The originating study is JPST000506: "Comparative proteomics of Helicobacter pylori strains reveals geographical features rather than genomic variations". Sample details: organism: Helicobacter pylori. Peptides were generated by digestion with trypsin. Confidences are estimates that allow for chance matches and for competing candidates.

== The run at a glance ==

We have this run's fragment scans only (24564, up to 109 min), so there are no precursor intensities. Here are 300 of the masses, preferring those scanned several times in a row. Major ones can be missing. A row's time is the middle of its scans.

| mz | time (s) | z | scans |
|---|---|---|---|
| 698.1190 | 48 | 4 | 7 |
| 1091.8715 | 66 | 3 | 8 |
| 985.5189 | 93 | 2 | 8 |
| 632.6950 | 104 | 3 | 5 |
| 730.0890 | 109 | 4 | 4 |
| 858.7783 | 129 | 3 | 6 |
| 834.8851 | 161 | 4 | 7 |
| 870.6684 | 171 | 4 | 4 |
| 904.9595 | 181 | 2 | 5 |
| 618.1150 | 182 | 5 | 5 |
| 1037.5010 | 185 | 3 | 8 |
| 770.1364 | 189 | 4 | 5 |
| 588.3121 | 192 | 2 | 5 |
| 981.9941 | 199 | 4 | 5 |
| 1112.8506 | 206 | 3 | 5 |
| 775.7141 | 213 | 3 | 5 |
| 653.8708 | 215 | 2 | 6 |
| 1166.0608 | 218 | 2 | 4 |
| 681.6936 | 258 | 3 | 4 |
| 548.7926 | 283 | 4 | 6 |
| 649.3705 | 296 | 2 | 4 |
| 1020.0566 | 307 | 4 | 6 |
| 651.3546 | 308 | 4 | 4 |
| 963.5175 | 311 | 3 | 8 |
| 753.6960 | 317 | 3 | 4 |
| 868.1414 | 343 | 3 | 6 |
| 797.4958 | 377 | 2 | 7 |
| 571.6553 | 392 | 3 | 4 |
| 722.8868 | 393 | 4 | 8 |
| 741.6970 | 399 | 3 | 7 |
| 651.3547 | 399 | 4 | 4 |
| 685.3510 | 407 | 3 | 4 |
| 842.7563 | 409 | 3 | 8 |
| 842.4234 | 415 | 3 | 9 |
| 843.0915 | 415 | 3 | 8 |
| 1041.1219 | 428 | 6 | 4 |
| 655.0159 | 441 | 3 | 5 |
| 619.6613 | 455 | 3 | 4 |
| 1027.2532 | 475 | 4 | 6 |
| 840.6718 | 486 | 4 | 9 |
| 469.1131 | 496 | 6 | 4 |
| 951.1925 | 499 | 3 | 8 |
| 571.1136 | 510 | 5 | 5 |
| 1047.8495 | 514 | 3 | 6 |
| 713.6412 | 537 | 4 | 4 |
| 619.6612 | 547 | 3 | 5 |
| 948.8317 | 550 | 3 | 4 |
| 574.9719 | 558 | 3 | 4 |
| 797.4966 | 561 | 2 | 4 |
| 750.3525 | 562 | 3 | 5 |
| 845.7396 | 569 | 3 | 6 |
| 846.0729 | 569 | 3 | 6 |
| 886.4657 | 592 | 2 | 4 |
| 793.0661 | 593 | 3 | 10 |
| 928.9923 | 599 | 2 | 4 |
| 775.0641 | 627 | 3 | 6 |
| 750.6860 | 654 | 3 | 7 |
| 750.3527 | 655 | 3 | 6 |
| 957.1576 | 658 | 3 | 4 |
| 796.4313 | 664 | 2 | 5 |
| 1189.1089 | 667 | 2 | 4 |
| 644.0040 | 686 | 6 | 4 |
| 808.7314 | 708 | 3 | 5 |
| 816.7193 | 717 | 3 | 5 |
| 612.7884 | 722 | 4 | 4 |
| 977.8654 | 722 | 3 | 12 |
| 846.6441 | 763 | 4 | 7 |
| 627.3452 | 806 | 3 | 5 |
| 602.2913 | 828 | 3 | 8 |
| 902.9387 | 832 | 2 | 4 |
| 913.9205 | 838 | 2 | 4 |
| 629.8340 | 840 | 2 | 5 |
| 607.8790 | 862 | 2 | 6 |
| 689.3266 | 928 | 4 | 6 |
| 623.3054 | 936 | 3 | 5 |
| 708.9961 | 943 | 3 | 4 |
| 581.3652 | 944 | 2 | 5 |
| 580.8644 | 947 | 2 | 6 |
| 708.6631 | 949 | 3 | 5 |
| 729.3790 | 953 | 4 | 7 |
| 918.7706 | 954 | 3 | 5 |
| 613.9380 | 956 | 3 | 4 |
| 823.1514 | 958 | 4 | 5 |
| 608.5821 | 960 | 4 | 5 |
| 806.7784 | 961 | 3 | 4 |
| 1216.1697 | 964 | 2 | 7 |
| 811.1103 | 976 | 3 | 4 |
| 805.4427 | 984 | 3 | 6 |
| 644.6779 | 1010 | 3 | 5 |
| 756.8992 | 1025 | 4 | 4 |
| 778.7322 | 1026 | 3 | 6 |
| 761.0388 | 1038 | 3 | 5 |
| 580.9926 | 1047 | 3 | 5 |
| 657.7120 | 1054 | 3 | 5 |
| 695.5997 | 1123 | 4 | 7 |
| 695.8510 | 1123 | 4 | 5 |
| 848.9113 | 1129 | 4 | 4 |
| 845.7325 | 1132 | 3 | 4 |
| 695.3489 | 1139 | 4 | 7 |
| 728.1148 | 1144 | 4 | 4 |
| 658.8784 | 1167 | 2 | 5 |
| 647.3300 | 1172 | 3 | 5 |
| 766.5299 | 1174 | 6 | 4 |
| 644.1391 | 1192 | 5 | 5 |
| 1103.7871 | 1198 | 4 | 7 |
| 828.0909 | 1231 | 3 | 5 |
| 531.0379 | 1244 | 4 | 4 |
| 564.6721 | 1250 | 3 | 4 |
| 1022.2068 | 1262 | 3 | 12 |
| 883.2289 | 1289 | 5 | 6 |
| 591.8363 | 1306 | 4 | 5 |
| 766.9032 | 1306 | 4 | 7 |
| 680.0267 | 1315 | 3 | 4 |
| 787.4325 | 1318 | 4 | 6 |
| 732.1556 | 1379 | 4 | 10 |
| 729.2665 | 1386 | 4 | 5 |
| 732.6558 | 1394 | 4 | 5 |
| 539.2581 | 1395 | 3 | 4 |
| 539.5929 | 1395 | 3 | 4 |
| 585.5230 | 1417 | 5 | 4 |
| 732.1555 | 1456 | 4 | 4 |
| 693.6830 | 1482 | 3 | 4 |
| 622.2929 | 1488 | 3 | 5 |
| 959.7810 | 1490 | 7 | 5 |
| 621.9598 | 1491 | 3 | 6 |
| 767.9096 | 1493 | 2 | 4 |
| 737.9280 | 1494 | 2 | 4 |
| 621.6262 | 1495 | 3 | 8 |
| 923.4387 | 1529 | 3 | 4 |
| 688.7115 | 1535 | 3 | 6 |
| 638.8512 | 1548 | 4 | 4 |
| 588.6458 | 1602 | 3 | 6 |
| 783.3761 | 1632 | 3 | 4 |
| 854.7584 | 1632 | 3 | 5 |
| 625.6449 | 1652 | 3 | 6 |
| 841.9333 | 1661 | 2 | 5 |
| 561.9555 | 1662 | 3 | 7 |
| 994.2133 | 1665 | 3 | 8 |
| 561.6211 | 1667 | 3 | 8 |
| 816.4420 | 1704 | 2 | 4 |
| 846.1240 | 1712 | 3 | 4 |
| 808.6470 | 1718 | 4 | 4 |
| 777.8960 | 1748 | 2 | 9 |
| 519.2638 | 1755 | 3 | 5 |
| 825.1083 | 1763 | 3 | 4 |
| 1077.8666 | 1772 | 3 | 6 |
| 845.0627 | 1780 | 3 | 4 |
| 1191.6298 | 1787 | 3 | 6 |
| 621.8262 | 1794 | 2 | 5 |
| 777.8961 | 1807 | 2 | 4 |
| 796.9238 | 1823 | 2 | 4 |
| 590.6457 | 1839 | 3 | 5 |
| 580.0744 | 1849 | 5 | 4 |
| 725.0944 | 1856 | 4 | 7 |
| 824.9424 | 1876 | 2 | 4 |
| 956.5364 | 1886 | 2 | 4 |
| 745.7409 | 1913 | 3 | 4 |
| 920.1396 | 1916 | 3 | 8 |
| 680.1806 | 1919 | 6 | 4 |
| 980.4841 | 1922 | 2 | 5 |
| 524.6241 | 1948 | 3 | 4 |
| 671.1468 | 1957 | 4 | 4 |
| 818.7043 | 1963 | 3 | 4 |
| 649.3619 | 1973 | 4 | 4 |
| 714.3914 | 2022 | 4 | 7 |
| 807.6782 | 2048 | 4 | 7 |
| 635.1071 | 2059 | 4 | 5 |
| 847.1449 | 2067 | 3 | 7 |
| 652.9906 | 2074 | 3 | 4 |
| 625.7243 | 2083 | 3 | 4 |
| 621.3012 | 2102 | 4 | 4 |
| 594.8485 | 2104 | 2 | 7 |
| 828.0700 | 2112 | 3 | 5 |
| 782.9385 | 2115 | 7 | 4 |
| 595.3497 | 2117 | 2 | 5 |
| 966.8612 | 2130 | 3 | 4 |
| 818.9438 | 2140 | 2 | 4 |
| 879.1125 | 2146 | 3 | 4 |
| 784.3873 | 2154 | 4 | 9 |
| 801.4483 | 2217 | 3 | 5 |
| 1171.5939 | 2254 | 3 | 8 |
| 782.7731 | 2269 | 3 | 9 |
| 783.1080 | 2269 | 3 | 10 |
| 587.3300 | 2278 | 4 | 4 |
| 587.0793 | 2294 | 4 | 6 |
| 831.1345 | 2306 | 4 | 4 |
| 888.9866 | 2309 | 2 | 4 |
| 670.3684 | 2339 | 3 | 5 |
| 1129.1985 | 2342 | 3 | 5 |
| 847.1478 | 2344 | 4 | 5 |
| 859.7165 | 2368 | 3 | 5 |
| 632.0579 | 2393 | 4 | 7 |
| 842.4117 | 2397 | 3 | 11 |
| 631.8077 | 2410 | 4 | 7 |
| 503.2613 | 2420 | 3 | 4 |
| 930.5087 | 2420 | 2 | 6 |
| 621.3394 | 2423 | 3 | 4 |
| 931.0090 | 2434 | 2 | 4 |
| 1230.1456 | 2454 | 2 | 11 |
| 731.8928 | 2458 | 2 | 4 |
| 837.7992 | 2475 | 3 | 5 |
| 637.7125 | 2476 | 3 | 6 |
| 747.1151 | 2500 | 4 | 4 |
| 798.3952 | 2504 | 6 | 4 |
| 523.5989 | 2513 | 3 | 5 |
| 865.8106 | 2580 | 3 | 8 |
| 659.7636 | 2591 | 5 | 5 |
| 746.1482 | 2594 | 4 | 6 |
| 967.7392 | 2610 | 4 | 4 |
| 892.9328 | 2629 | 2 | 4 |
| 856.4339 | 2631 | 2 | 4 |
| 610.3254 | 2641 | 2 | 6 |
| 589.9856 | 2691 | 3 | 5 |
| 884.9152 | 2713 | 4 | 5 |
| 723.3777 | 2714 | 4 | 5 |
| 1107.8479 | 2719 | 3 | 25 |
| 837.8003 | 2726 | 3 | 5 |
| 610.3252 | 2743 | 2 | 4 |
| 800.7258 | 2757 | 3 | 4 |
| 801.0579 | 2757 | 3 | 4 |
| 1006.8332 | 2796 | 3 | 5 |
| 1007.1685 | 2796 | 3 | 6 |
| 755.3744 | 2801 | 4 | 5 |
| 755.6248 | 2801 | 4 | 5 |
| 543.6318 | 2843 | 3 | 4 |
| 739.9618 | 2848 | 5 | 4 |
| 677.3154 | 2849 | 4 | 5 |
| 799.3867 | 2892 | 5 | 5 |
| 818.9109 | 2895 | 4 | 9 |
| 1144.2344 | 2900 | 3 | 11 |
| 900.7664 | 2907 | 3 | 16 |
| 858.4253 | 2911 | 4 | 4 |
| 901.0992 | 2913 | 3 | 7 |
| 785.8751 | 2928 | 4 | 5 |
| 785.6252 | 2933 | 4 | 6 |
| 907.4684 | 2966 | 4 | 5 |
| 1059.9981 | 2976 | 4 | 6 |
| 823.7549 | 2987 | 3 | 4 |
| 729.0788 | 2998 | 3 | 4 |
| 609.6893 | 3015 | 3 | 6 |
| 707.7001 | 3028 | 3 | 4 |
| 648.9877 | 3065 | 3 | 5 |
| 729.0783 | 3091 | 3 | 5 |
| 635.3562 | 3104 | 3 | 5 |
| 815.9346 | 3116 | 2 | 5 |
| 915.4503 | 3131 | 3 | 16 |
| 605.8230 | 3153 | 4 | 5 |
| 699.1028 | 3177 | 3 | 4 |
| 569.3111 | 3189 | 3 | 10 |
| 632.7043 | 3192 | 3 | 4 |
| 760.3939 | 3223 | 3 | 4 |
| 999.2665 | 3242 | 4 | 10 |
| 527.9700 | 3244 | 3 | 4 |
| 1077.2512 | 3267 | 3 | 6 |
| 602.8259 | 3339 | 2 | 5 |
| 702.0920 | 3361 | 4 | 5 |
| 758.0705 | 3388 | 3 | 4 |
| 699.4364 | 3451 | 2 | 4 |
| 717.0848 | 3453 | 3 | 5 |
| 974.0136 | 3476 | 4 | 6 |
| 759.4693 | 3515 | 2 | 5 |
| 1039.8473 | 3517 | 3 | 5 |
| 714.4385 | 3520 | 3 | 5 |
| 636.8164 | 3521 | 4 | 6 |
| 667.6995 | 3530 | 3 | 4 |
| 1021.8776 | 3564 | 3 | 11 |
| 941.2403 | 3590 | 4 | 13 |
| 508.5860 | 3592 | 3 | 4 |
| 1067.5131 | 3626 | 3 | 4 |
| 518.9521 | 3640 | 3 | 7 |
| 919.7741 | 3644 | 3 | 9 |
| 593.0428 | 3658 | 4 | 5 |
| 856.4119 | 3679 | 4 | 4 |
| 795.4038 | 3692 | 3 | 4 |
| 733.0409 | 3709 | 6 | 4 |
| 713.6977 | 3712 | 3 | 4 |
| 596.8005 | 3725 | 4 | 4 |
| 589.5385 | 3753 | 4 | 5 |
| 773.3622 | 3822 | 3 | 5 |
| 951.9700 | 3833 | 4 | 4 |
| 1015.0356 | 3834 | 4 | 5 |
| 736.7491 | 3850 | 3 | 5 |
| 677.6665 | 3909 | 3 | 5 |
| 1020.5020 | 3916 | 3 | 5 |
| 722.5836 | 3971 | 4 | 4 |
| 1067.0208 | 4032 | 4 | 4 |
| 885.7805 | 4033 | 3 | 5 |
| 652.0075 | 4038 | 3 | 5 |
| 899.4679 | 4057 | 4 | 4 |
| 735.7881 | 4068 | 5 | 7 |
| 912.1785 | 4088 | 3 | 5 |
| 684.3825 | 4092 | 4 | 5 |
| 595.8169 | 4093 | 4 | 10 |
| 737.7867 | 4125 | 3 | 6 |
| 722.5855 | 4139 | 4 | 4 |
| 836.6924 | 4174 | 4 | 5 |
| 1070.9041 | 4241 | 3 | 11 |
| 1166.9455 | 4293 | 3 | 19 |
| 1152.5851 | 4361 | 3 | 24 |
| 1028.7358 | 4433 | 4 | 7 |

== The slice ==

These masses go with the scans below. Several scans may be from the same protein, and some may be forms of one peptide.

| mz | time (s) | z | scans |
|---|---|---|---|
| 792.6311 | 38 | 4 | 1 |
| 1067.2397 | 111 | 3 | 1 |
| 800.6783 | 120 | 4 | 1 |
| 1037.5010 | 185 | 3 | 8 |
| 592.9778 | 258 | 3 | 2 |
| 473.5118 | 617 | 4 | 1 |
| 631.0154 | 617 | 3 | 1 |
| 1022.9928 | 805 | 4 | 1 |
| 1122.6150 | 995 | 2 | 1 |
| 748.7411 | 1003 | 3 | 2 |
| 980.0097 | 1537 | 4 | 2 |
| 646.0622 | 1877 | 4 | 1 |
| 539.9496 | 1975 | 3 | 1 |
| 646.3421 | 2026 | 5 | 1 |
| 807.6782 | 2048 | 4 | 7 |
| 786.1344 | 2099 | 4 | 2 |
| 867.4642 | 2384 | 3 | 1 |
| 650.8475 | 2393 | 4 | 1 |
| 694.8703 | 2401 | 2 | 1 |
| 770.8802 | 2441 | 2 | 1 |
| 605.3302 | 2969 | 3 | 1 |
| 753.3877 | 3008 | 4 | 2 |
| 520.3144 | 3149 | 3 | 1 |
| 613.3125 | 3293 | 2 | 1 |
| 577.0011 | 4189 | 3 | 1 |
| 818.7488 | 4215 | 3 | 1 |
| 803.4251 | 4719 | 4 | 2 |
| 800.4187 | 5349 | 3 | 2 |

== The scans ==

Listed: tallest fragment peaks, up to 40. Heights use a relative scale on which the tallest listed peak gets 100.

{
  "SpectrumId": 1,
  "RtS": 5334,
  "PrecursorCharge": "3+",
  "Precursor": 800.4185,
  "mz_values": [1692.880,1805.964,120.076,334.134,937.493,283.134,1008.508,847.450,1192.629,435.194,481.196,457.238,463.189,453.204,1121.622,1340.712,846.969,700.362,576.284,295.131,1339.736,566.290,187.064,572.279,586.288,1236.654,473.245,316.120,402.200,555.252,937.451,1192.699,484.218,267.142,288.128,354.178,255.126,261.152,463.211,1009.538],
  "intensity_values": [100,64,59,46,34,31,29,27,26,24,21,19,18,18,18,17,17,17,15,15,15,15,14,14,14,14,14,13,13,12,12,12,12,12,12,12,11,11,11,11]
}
Matched peaks:
457.238 y3
586.288 y4
937.493 y7
1008.508 y8
1192.629 y10
1692.880 y15
1805.964 y16
334.134 b3
463.189 b4-H2O
576.284 b5-H2O
354.178 int(PANA)
572.279 int(PANAFA)
Top hit: EGFFILPANAFALAHTIEYFK - 90%

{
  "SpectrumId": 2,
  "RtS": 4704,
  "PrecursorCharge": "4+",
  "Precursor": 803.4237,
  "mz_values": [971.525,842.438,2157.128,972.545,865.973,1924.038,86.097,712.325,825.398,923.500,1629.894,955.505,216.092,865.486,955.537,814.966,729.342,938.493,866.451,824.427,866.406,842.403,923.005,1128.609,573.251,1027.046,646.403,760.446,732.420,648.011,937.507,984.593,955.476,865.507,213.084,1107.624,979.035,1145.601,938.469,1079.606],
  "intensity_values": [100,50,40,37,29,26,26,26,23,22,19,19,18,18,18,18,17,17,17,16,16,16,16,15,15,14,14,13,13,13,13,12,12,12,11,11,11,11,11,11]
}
Matched peaks:
86.097 immonium L/I
Top hit: [Gln->pyro-Glu]-QVDGGLKPVFALGHSLGEVSAVSLSGALDFEK - 60%

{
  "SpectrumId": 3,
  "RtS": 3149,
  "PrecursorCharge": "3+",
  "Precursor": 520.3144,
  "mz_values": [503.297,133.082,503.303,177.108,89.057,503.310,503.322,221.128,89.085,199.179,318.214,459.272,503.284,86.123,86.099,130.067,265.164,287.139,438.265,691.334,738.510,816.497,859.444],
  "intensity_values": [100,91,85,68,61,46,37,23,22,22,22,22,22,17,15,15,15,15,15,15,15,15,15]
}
Matched peaks: nothing assigned
Top hit: unassigned

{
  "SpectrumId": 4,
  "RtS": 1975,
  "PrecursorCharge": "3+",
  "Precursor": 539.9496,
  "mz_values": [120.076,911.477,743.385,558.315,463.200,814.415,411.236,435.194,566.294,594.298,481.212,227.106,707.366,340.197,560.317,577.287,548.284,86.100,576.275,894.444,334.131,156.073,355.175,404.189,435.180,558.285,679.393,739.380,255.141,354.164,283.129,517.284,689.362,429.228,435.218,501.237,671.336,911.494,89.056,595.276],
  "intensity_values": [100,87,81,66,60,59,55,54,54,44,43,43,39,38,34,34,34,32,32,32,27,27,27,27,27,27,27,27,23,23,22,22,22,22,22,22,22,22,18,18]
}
Matched peaks:
340.197 y3
411.236 y4
558.315 y5
743.385 y7
814.415 y8
911.477 y9
481.212 b4
594.298 b5
707.366 b6
894.444 y9-NH3
463.200 b4-H2O
576.275 b5-H2O
689.362 b6-H2O
Top hit: EGFFILPANAFALAH - 99%

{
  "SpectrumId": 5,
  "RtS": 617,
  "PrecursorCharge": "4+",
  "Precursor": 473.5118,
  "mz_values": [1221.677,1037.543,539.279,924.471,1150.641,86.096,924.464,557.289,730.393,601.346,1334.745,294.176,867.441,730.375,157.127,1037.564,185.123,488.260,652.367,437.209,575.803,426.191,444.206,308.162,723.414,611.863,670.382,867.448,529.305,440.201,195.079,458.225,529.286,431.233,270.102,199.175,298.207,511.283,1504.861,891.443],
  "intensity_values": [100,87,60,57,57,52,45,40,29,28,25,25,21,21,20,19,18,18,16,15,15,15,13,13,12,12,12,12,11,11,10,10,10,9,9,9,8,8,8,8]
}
Matched peaks:
294.176 y2
431.233 y3
488.260 y4
601.346 y5
730.393 y6
867.448 y7
924.471 y8
1037.543 y9
1150.641 y10
1221.677 y11
1334.745 y12
1504.861 y14
444.206 b5
557.289 b6
670.382 b7
426.191 b5-H2O
539.279 b6-H2O
652.367 b7-H2O
723.414 b8-H2O
86.096 immonium L/I
Top hit: VGTEGLLAILGHELGHFK - 99%

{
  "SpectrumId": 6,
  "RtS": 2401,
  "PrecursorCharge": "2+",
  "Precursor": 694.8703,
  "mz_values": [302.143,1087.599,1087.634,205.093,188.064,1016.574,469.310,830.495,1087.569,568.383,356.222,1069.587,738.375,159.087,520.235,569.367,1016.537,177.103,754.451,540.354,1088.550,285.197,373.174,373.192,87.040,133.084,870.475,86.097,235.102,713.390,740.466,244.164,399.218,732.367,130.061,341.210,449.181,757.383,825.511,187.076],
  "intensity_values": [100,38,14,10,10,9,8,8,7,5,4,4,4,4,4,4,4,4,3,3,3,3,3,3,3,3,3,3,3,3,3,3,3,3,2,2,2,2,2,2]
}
Matched peaks:
205.093 y1
373.192 y3
285.197 b3
469.310 b5
568.383 b6
830.495 b8
1016.574 b9
1087.599 b10
1069.587 b10-H2O
449.181 int(DFW)
86.097 immonium L/I
Top hit: KGVALVDFWAPW - 99%

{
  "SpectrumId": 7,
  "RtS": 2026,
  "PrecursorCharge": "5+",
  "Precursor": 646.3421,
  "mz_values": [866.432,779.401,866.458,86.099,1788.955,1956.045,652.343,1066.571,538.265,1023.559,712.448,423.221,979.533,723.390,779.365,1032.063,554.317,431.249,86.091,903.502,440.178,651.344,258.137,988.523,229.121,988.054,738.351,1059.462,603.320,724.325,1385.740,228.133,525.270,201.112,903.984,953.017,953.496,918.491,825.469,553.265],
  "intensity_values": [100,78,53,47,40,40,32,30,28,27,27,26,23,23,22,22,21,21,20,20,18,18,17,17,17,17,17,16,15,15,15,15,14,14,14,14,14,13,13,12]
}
Matched peaks:
423.221 y3
538.265 y4
651.344 y5
779.401 y7
866.432 y8
979.533 y9
228.133 b2
903.502 b18^2+
953.017 b19^2+
1032.063 b21^2+
525.270 y10-NH3^2+
440.178 b5-NH3
553.265 b6-NH3
1023.559 b10-H2O
1788.955 b18-NH3
229.121 int(EV)
86.099 immonium L/I
Top hit: QVDGGLKPVFALGHSLGEVSAVSLSGALDFEK - 60%

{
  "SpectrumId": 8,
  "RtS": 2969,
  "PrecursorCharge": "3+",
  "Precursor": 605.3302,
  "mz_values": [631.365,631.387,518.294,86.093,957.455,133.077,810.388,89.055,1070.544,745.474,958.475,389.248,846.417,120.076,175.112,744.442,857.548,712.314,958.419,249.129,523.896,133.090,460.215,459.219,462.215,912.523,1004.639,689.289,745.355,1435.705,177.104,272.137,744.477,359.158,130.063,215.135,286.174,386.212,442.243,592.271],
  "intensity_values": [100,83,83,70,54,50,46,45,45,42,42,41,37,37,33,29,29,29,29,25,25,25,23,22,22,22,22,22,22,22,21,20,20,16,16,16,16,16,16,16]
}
Matched peaks:
389.248 y3
518.294 y4
631.387 y5
744.477 y6
857.548 y7
1004.639 y8
592.271 b5
810.388 b7
957.455 b8
1070.544 b9
460.215 b4-H2O
Top hit: KGYENFAFILLETIR - 50% or KGYENFAFIILETIR - 50%
I/L variants: identical fragment masses.

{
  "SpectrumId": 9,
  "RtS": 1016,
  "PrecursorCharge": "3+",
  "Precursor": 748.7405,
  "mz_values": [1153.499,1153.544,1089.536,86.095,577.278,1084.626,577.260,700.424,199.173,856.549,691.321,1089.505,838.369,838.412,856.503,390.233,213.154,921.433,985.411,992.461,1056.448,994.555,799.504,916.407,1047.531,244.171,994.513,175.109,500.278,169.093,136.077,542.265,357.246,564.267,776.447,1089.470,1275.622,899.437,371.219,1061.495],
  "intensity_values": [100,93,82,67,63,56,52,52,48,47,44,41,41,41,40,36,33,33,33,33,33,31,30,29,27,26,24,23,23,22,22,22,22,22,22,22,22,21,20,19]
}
Matched peaks:
357.246 y3
700.424 y6
799.504 y7
856.503 y8
1084.626 y10
564.267 b5
1047.531 b10
1275.622 b12
916.407 b9-H2O
86.095 immonium L/I
Top hit: LSFTDAQGNIIDLGVIETIPK - 90%

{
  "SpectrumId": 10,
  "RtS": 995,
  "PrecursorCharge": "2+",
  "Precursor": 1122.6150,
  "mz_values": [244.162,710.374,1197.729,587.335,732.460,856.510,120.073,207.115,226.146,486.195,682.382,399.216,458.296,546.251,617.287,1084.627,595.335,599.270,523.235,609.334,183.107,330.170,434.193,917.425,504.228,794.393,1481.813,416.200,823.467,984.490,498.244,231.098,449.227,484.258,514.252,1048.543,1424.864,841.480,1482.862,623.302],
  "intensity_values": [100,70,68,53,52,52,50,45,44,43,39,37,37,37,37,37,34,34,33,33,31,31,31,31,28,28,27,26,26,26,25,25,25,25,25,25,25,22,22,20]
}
Matched peaks:
244.162 y2
458.296 y4
587.335 y5
856.510 y8
1084.627 y10
1197.729 y11
1424.864 y13
546.251 b5-H2O
617.287 b6-H2O
Top hit: LSFTDAQGKVIDLGVIETIPK - 45% or LSFTDAQGNIIDLGVIETIPK - 40%
The evidence is split between these peptides.

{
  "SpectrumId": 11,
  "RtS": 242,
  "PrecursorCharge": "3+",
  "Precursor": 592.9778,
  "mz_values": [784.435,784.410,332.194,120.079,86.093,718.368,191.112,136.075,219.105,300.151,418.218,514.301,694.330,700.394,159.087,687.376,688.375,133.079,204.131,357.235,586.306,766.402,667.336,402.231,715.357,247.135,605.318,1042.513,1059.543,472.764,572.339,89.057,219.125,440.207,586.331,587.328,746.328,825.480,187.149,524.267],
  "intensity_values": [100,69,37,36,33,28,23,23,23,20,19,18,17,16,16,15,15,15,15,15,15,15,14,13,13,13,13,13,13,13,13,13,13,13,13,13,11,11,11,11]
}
Matched peaks:
572.339 y5
687.376 y6
784.410 y7
1059.543 y9
332.194 b3
766.402 y7-H2O
1042.513 y9-NH3
700.394 b6-H2O
120.079 immonium F
Top hit: AFILWSFQPDNTPLK - 90%

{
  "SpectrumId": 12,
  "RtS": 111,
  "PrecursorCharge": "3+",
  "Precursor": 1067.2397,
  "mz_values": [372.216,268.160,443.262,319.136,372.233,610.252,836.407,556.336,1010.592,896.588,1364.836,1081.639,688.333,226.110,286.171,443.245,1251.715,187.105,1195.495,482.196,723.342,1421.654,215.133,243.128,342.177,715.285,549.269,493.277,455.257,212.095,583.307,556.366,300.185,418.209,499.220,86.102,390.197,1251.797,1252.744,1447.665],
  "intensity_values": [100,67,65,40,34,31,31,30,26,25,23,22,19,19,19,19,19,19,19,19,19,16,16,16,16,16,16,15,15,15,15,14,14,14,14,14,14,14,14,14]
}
Matched peaks:
372.216 y4
443.262 y5
556.336 y6
1010.592 y10
1081.639 y11
1251.715 y13
1364.836 y14
187.105 b2
286.171 b3
268.160 b3-H2O
342.177 int(NNL)
455.257 int(NNLL)
482.196 int(SQEH)
Top hit: VSVLENDNEISQEHQIIGLANNLLIAPGAK - 60%

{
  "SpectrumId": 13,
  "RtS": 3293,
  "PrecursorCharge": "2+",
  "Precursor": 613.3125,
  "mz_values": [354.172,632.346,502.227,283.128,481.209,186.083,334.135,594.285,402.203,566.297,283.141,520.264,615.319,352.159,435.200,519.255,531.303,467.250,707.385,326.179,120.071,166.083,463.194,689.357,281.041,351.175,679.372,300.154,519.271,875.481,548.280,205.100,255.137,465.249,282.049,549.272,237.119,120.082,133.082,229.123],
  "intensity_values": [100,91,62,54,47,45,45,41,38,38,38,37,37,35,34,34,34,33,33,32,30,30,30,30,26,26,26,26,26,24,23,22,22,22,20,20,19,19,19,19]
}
Compared with scan 4, the neutral mass is about 392.22 Da lighter. The peaks in common include scan 4's b4 and b5. Moved by the same mass: that scan's y9 to 519.255 (y5 here).
Matched peaks:
166.083 y1
237.119 y2
519.255 y5
632.346 y6
334.135 b3
481.209 b4
594.285 b5
707.385 b6
875.481 b8
502.227 y5-NH3
615.319 y6-NH3
463.194 b4-H2O
689.357 b6-H2O
566.297 a5
283.141 int(PAN)
465.249 int(GFFI)
120.082 immonium F
Top hit: EGFFILPANAF - 99%

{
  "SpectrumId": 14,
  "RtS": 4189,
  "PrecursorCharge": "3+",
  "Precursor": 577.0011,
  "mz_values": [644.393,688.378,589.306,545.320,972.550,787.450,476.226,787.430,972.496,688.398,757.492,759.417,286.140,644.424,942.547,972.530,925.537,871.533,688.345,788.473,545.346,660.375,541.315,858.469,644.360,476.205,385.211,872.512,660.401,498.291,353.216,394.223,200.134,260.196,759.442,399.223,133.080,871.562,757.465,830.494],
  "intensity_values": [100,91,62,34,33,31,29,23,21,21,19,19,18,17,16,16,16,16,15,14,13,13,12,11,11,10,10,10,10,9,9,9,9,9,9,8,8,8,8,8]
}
Matched peaks:
260.196 y2
545.320 y5
644.393 y6
757.492 y7
871.533 y8
942.547 y9
476.226 b4
589.306 b5
688.378 b6
787.450 b7
394.223 b7^2+
858.469 b8
972.530 b9
925.537 y9-NH3
286.140 int(VAD)
399.223 int(IVAD)
Top hit: GRFDIVVANIVADVIK - 90%

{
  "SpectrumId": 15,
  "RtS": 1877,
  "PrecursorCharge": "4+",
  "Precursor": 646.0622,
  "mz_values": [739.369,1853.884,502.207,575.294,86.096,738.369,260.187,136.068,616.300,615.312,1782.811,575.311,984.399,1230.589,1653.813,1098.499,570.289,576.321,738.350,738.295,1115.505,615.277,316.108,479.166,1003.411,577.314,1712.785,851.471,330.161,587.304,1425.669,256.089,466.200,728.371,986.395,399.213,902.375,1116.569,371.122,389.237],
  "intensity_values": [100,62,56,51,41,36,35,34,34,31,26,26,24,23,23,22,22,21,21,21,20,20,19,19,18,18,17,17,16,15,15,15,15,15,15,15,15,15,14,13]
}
Matched peaks: nothing assigned
Top hit: unknown

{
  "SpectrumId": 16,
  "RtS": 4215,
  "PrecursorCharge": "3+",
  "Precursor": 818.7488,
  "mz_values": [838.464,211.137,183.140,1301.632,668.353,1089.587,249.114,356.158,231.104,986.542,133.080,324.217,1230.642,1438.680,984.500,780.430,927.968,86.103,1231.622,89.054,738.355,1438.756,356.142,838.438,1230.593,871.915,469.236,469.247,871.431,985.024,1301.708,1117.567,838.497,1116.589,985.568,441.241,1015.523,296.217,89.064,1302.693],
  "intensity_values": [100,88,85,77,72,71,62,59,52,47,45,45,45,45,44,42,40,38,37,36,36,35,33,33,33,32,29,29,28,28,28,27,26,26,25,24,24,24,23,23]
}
Matched peaks:
668.353 y5
838.464 y7
1230.593 y10
1301.632 y11
1438.680 y12
927.968 y16^2+
984.500 y17^2+
356.158 b3-H2O
469.247 b4-H2O
Top hit: EFPLILSSEHANMFGIFQAFR - 90%

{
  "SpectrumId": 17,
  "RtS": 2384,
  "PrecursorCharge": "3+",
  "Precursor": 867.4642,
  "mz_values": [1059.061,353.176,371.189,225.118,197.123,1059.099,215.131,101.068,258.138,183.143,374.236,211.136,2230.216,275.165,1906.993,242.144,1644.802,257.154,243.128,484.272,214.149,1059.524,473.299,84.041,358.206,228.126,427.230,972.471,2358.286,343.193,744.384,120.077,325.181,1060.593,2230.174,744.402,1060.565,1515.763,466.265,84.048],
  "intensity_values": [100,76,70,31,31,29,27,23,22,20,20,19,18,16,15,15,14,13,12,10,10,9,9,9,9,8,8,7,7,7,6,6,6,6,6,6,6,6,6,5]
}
Matched peaks:
275.165 y2
374.236 y3
473.299 y4
1906.993 y16
1059.061 y18^2+
2230.174 y19
2358.286 y20
243.128 b2
371.189 b3
484.272 b4
258.138 y2-NH3
225.118 b2-H2O
353.176 b3-H2O
466.265 b4-H2O
343.193 a3
120.077 immonium F
Top hit: ELQIPLFSVEAIRENMQEVVQK - 90%

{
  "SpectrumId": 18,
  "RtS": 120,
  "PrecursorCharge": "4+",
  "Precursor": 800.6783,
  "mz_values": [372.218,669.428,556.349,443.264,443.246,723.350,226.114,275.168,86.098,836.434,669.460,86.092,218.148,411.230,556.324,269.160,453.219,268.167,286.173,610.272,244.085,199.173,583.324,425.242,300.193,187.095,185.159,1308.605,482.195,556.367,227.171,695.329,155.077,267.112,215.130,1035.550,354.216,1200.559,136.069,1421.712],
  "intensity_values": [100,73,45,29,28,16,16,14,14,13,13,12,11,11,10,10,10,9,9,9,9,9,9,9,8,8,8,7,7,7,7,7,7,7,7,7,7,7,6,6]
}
Matched peaks:
218.148 y2
275.168 y3
372.218 y4
443.264 y5
556.349 y6
669.428 y7
286.173 b3
1200.559 b11
1035.550 y20-NH3^2+
268.167 b3-H2O
482.195 int(SQEH)
86.098 immonium L/I
Top hit: VSVLENDNEISQEHQIIGLANNLLIAPGAK - 90%

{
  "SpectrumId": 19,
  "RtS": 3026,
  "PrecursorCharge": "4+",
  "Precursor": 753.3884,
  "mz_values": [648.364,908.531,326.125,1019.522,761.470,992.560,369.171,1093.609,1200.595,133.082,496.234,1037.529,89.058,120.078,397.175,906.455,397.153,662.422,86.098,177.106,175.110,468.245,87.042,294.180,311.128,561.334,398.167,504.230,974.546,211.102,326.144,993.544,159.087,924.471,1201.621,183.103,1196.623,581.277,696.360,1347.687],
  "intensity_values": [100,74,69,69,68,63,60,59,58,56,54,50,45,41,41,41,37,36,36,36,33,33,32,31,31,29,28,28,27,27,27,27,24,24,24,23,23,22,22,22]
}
Matched peaks:
561.334 y5
648.364 y6
908.531 y8
1093.609 y10
581.277 b5
1037.529 b9
1200.595 b10
1019.522 b9-H2O
86.098 immonium L/I
120.078 immonium F
Top hit: SLNHELETLYFMPTLQNAFISSSIVR - 90%

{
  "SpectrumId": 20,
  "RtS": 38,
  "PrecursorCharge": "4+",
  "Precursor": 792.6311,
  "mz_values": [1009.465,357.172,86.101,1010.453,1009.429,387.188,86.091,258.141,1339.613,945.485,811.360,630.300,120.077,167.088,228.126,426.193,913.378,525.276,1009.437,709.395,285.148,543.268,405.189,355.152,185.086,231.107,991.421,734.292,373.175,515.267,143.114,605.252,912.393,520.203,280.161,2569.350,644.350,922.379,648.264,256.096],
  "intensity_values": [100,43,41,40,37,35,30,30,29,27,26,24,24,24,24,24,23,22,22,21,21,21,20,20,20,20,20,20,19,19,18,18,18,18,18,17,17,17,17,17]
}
Matched peaks:
405.189 y3
648.264 y5
811.360 y6
912.393 y7
1009.437 y8
357.172 b3
543.268 b5
258.141 y2-H2O
387.188 y3-H2O
991.421 y8-H2O
426.193 b4-H2O
525.276 b5-H2O
945.485 b9-H2O
143.114 a1
605.252 int(PTYQD)
734.292 int(PTYQDE)
120.077 immonium F
Top hit: [Carbamidomethyl]-IGESVFTTAIQIC[Carbamidomethyl]THLGC[Carbamidomethyl]IPTYQDEEK - 40%

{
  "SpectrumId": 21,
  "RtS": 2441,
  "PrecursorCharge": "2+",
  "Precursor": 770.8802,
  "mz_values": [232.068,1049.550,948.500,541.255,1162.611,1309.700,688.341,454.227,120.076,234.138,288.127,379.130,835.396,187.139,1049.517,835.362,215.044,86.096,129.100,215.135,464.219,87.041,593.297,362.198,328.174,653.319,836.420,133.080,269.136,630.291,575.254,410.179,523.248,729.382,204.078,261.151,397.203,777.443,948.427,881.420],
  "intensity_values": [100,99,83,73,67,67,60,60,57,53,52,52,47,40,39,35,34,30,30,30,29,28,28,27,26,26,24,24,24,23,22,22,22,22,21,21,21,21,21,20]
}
Matched peaks:
397.203 y3
454.227 y4
541.255 y5
688.341 y6
835.396 y7
948.500 y8
1049.517 y9
1162.611 y10
1309.700 y11
129.100 y1-H2O
523.248 y5-H2O
575.254 b5-H2O
204.078 a2
86.096 immonium L/I
Top hit: AC[Carbamidomethyl]FLTLFFSGYSK - 99%

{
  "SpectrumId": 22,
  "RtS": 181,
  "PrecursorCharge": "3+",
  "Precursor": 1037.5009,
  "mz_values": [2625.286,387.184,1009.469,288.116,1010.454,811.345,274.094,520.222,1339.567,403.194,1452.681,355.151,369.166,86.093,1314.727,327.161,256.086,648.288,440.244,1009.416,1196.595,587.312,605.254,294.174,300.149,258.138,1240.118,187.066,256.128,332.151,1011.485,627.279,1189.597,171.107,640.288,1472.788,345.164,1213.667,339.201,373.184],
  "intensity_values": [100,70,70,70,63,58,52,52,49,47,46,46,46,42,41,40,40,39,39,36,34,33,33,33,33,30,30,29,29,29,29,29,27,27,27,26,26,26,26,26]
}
Matched peaks:
520.222 y4
648.288 y5
811.345 y6
1339.567 y11
1452.681 y12
387.184 b4
Top hit: IGESVFTTAIQIC[Carbamidomethyl]THLGC[Carbamidomethyl]IPTYQDEEK - 60%

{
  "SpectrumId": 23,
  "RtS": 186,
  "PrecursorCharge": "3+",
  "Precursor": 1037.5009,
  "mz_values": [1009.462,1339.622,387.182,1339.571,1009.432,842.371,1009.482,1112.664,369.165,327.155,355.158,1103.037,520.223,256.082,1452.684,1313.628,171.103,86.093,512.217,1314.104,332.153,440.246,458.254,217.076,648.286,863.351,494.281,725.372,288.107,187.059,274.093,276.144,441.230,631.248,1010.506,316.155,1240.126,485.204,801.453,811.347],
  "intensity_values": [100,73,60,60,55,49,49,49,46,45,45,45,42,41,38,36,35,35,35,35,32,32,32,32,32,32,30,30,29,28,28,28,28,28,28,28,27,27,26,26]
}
Matched peaks:
520.223 y4
648.286 y5
811.347 y6
1009.462 y8
1339.571 y11
1452.684 y12
1103.037 y18^2+
387.182 b4
631.248 y5-NH3
Top hit: IGESVFTTAIQIC[Carbamidomethyl]THLGC[Carbamidomethyl]IPTYQDEEK - 90%

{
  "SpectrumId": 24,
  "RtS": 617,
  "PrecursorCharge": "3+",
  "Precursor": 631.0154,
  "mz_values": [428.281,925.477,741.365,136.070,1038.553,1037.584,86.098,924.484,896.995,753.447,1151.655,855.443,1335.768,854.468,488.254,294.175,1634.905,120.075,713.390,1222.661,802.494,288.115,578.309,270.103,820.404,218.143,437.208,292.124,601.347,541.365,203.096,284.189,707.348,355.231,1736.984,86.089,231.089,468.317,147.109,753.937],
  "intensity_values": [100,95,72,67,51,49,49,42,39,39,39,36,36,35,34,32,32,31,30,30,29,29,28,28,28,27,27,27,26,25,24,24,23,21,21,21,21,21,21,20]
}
Same neutral mass as scan 5, at another charge and at about the same time. Shared peaks include scan 5's y4, y5 and y8.
Matched peaks:
488.254 y4
601.347 y5
924.484 y8
86.098 immonium L/I
Top hit: VGTEGLLAILGHELGHFK - 60%

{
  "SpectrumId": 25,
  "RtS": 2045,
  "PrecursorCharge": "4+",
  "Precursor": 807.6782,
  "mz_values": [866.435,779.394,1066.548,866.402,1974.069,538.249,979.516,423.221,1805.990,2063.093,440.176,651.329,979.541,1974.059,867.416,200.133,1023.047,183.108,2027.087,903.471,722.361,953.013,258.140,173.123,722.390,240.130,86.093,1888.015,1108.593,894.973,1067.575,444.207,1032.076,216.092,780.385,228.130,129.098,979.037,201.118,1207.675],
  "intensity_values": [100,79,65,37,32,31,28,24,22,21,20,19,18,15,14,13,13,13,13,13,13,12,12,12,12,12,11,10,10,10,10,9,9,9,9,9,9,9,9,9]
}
Matched peaks:
423.221 y3
538.249 y4
651.329 y5
722.361 y6
779.394 y7
866.435 y8
979.516 y9
1066.548 y10
228.130 b2
1805.990 b18
903.471 b18^2+
953.013 b19^2+
2063.093 b21
440.176 b5-NH3
1207.675 b12-H2O
894.973 b18-NH3^2+
1888.015 b19-NH3
1974.059 b20-H2O
1023.047 b21-H2O^2+
86.093 immonium L/I
Top hit: QVDGGLKPVFALGHSLGEVSAVSLSGALDFEK - 90%

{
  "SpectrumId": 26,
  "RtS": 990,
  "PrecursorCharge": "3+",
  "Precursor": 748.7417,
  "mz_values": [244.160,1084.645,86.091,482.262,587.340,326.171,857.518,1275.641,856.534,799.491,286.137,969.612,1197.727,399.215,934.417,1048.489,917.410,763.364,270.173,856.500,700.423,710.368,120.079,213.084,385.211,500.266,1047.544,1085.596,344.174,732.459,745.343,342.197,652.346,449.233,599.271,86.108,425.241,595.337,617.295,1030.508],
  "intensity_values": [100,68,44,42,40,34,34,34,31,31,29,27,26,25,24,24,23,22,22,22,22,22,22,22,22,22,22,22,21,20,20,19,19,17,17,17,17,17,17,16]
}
Same precursor as scan 9 and at about the same time. Shared peaks include that scan's b12, y6, y7, y8 and y10.
Matched peaks:
587.340 y5
700.423 y6
799.491 y7
856.500 y8
969.612 y9
1084.645 y10
1197.727 y11
449.233 b4
763.364 b7
934.417 b9
1275.641 b12
342.197 y6-NH3^2+
617.295 b6-H2O
745.343 b7-H2O
917.410 b9-NH3
385.211 int(DLGV)
120.079 immonium F
Top hit: LSFTDAQGNIIDLGVIETIPK - 99%

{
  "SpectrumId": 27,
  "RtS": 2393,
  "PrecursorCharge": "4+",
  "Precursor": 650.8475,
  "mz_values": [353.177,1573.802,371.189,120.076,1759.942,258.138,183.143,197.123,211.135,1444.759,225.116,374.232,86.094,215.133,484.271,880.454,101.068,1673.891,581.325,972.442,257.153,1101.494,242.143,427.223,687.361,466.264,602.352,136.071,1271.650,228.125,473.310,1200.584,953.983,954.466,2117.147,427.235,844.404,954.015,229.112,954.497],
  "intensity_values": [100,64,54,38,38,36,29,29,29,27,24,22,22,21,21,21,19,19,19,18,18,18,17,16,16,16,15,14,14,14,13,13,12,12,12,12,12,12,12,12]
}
Same neutral mass as scan 17, at another charge and at about the same time. Recurring here: that scan's b3, b4 and y4.
Matched peaks:
473.310 y4
602.352 y5
687.361 y11^2+
1444.759 y12
1573.802 y13
880.454 y15^2+
953.983 y16^2+
2117.147 y18
371.189 b3
484.271 b4
581.325 b5
353.177 b3-H2O
466.264 b4-H2O
86.094 immonium L/I
Top hit: ELQIPLFSVEAIRENMQEVVQK - 90%

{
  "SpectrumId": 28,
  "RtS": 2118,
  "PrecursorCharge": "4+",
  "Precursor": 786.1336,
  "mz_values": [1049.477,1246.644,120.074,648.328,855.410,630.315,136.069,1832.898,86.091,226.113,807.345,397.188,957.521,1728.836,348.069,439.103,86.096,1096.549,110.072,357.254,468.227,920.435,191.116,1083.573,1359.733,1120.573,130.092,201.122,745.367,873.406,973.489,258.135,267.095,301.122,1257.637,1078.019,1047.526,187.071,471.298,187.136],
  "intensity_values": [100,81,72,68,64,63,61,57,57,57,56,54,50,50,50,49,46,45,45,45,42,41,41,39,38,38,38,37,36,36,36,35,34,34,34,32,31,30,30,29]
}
Matched peaks:
357.254 y3
471.298 y4
957.521 y8
1120.573 y9
1257.637 y10
1832.898 y15
973.489 y16^2+
807.345 b7
920.435 b8
1049.477 b9
1728.836 y14-NH3
191.116 a2
86.096 immonium L/I
110.072 immonium H
Top hit: AFDDKETIEFISQSSWHYFTTHNPLK - 90%

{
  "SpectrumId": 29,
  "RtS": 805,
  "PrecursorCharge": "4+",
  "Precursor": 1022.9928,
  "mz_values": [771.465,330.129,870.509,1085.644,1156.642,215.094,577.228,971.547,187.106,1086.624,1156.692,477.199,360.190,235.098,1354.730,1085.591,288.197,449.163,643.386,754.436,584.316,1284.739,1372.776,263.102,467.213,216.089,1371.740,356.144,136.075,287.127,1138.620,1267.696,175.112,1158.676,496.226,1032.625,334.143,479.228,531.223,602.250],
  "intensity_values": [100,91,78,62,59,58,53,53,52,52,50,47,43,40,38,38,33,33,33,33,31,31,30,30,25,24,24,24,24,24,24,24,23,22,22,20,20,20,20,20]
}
Matched peaks:
288.197 y2
643.386 y5
870.509 y7
971.547 y8
1085.591 y9
1156.642 y10
1371.740 y12
330.129 b3
477.199 b4
1138.620 y10-H2O
1267.696 y11-NH3
1354.730 y12-NH3
187.106 a2
263.102 int(DF)
136.075 immonium Y
Top hit: DVDFAEESANFNKNNILAQSGSYAMSQANTVQQNILR via the M+1 peak - 65% or DVDFAEESANFNKNN[Deamidated]ILAQSGSYAMSQANTVQQNILR - 5% or DVDFAEESANFNKN[Deamidated]NILAQSGSYAMSQANTVQQNILR - 5% or DVDFAEESAN[Deamidated]FNKNNILAQSGSYAMSQANTVQQNILR - 5%
Either deamidation, or the instrument picked a heavier isotope.

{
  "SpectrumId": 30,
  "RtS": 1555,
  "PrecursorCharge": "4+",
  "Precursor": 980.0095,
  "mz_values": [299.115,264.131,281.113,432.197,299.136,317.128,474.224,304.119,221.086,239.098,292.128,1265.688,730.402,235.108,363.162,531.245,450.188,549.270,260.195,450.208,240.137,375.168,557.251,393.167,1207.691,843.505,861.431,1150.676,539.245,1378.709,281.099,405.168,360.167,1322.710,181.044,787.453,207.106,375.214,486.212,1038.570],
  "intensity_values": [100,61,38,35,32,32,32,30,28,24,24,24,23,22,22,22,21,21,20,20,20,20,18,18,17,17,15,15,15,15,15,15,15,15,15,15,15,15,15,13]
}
Matched peaks:
260.195 y2
730.402 y7
843.505 y8
1150.676 y11
1265.688 y12
240.137 b3-H2O
Top hit: TGVKAYASVTTTSDVAVQSGSLSNLTLN[Deamidated]GIHLGNIADIK - 55%

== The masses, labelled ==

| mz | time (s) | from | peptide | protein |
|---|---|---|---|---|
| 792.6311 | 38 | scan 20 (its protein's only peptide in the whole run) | [Carbamidomethyl]-IGESVFTTAIQIC[Carbamidomethyl]THLGC[Carbamidomethyl]IPTYQDEEK (only a guess) | Ubiquinol cytochrome C oxidoreductase (A0A1A9HCZ4), if the peptide is right (rests on one peptide) |
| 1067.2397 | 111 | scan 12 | VSVLENDNEISQEHQIIGLANNLLIAPGAK (uncertain) | murB, if the peptide is right |
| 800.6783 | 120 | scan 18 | VSVLENDNEISQEHQIIGLANNLLIAPGAK | murB |
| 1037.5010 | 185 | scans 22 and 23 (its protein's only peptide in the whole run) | IGESVFTTAIQIC[Carbamidomethyl]THLGC[Carbamidomethyl]IPTYQDEEK | Ubiquinol cytochrome C oxidoreductase (A0A1A9HCZ4) (rests on one peptide) |
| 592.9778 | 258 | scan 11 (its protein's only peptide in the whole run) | AFILWSFQPDNTPLK | mqnC (rests on one peptide) |
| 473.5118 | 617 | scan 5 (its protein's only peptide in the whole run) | VGTEGLLAILGHELGHFK | M48 family peptidase (A0A438RYT1) (rests on one peptide) |
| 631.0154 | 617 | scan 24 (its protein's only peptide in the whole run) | VGTEGLLAILGHELGHFK (uncertain) | M48 family peptidase (A0A438RYT1), if the peptide is right (rests on one peptide) |
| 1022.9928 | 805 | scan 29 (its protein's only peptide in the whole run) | DVDFAEESANFNKNNILAQSGSYAMSQANTVQQNILR via the M+1 peak (uncertain) | flaA, if the peptide is right (rests on one peptide) |
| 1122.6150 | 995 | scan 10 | LSFTDAQGKVIDLGVIETIPK (only a guess) | - |
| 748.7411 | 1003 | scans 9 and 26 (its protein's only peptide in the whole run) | LSFTDAQGNIIDLGVIETIPK | a variant or close relative of homB (rests on one peptide) |
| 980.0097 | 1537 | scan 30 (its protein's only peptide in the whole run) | TGVKAYASVTTTSDVAVQSGSLSNLTLN[Deamidated]GIHLGNIADIK (uncertain) | a variant or close relative of flaA, if the peptide is right (rests on one peptide) |
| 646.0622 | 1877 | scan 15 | unassigned | - |
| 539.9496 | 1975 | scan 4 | EGFFILPANAFALAH | dcd |
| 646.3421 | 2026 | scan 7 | QVDGGLKPVFALGHSLGEVSAVSLSGALDFEK (uncertain) | fabD (or a close relative), if the peptide is right |
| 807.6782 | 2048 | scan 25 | QVDGGLKPVFALGHSLGEVSAVSLSGALDFEK | fabD (or a close relative) |
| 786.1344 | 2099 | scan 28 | AFDDKETIEFISQSSWHYFTTHNPLK | prmA |
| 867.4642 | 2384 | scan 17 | ELQIPLFSVEAIRENMQEVVQK | rocF |
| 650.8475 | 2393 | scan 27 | ELQIPLFSVEAIRENMQEVVQK | rocF |
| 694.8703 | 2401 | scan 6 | KGVALVDFWAPW | trxA |
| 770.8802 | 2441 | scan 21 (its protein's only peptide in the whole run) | AC[Carbamidomethyl]FLTLFFSGYSK | Phosphatidylglycerophosphatase A (A0A7Z6SS65) (rests on one peptide) |
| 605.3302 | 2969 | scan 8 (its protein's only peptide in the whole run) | KGYENFAFILLETIR (I or L uncertain) | Lipid A biosynthesis lauroyl acyltransferase (A0A7K1NYH3) (rests on one peptide) |
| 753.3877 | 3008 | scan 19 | SLNHELETLYFMPTLQNAFISSSIVR | coaD |
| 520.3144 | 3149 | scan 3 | unassigned | - |
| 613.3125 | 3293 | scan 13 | EGFFILPANAF | dcd |
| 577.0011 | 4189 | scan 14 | GRFDIVVANIVADVIK | prmA |
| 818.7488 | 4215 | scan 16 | EFPLILSSEHANMFGIFQAFR | rocF |
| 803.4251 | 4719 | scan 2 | [Gln->pyro-Glu]-QVDGGLKPVFALGHSLGEVSAVSLSGALDFEK (uncertain) | fabD (or a close relative), if the peptide is right |
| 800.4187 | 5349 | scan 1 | EGFFILPANAFALAHTIEYFK | dcd |

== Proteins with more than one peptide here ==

- Scans 1, 4 and 13: 3 peptides of dCTP deaminase (dcd, Q9ZKD0). These scans cover residues 77-97 of its 188 residues.
- Scans 14 and 28: 2 peptides of Ribosomal protein L11 methyltransferase (prmA, A0A7K1NYS3). These scans cover residues 42-67 and 256-271 of its 329 residues.
- Scans 16, 17 and 27: 2 peptides of Arginase (rocF, A0AAE7TRY7). These scans cover residues 82-102 and 197-218 of its 322 residues.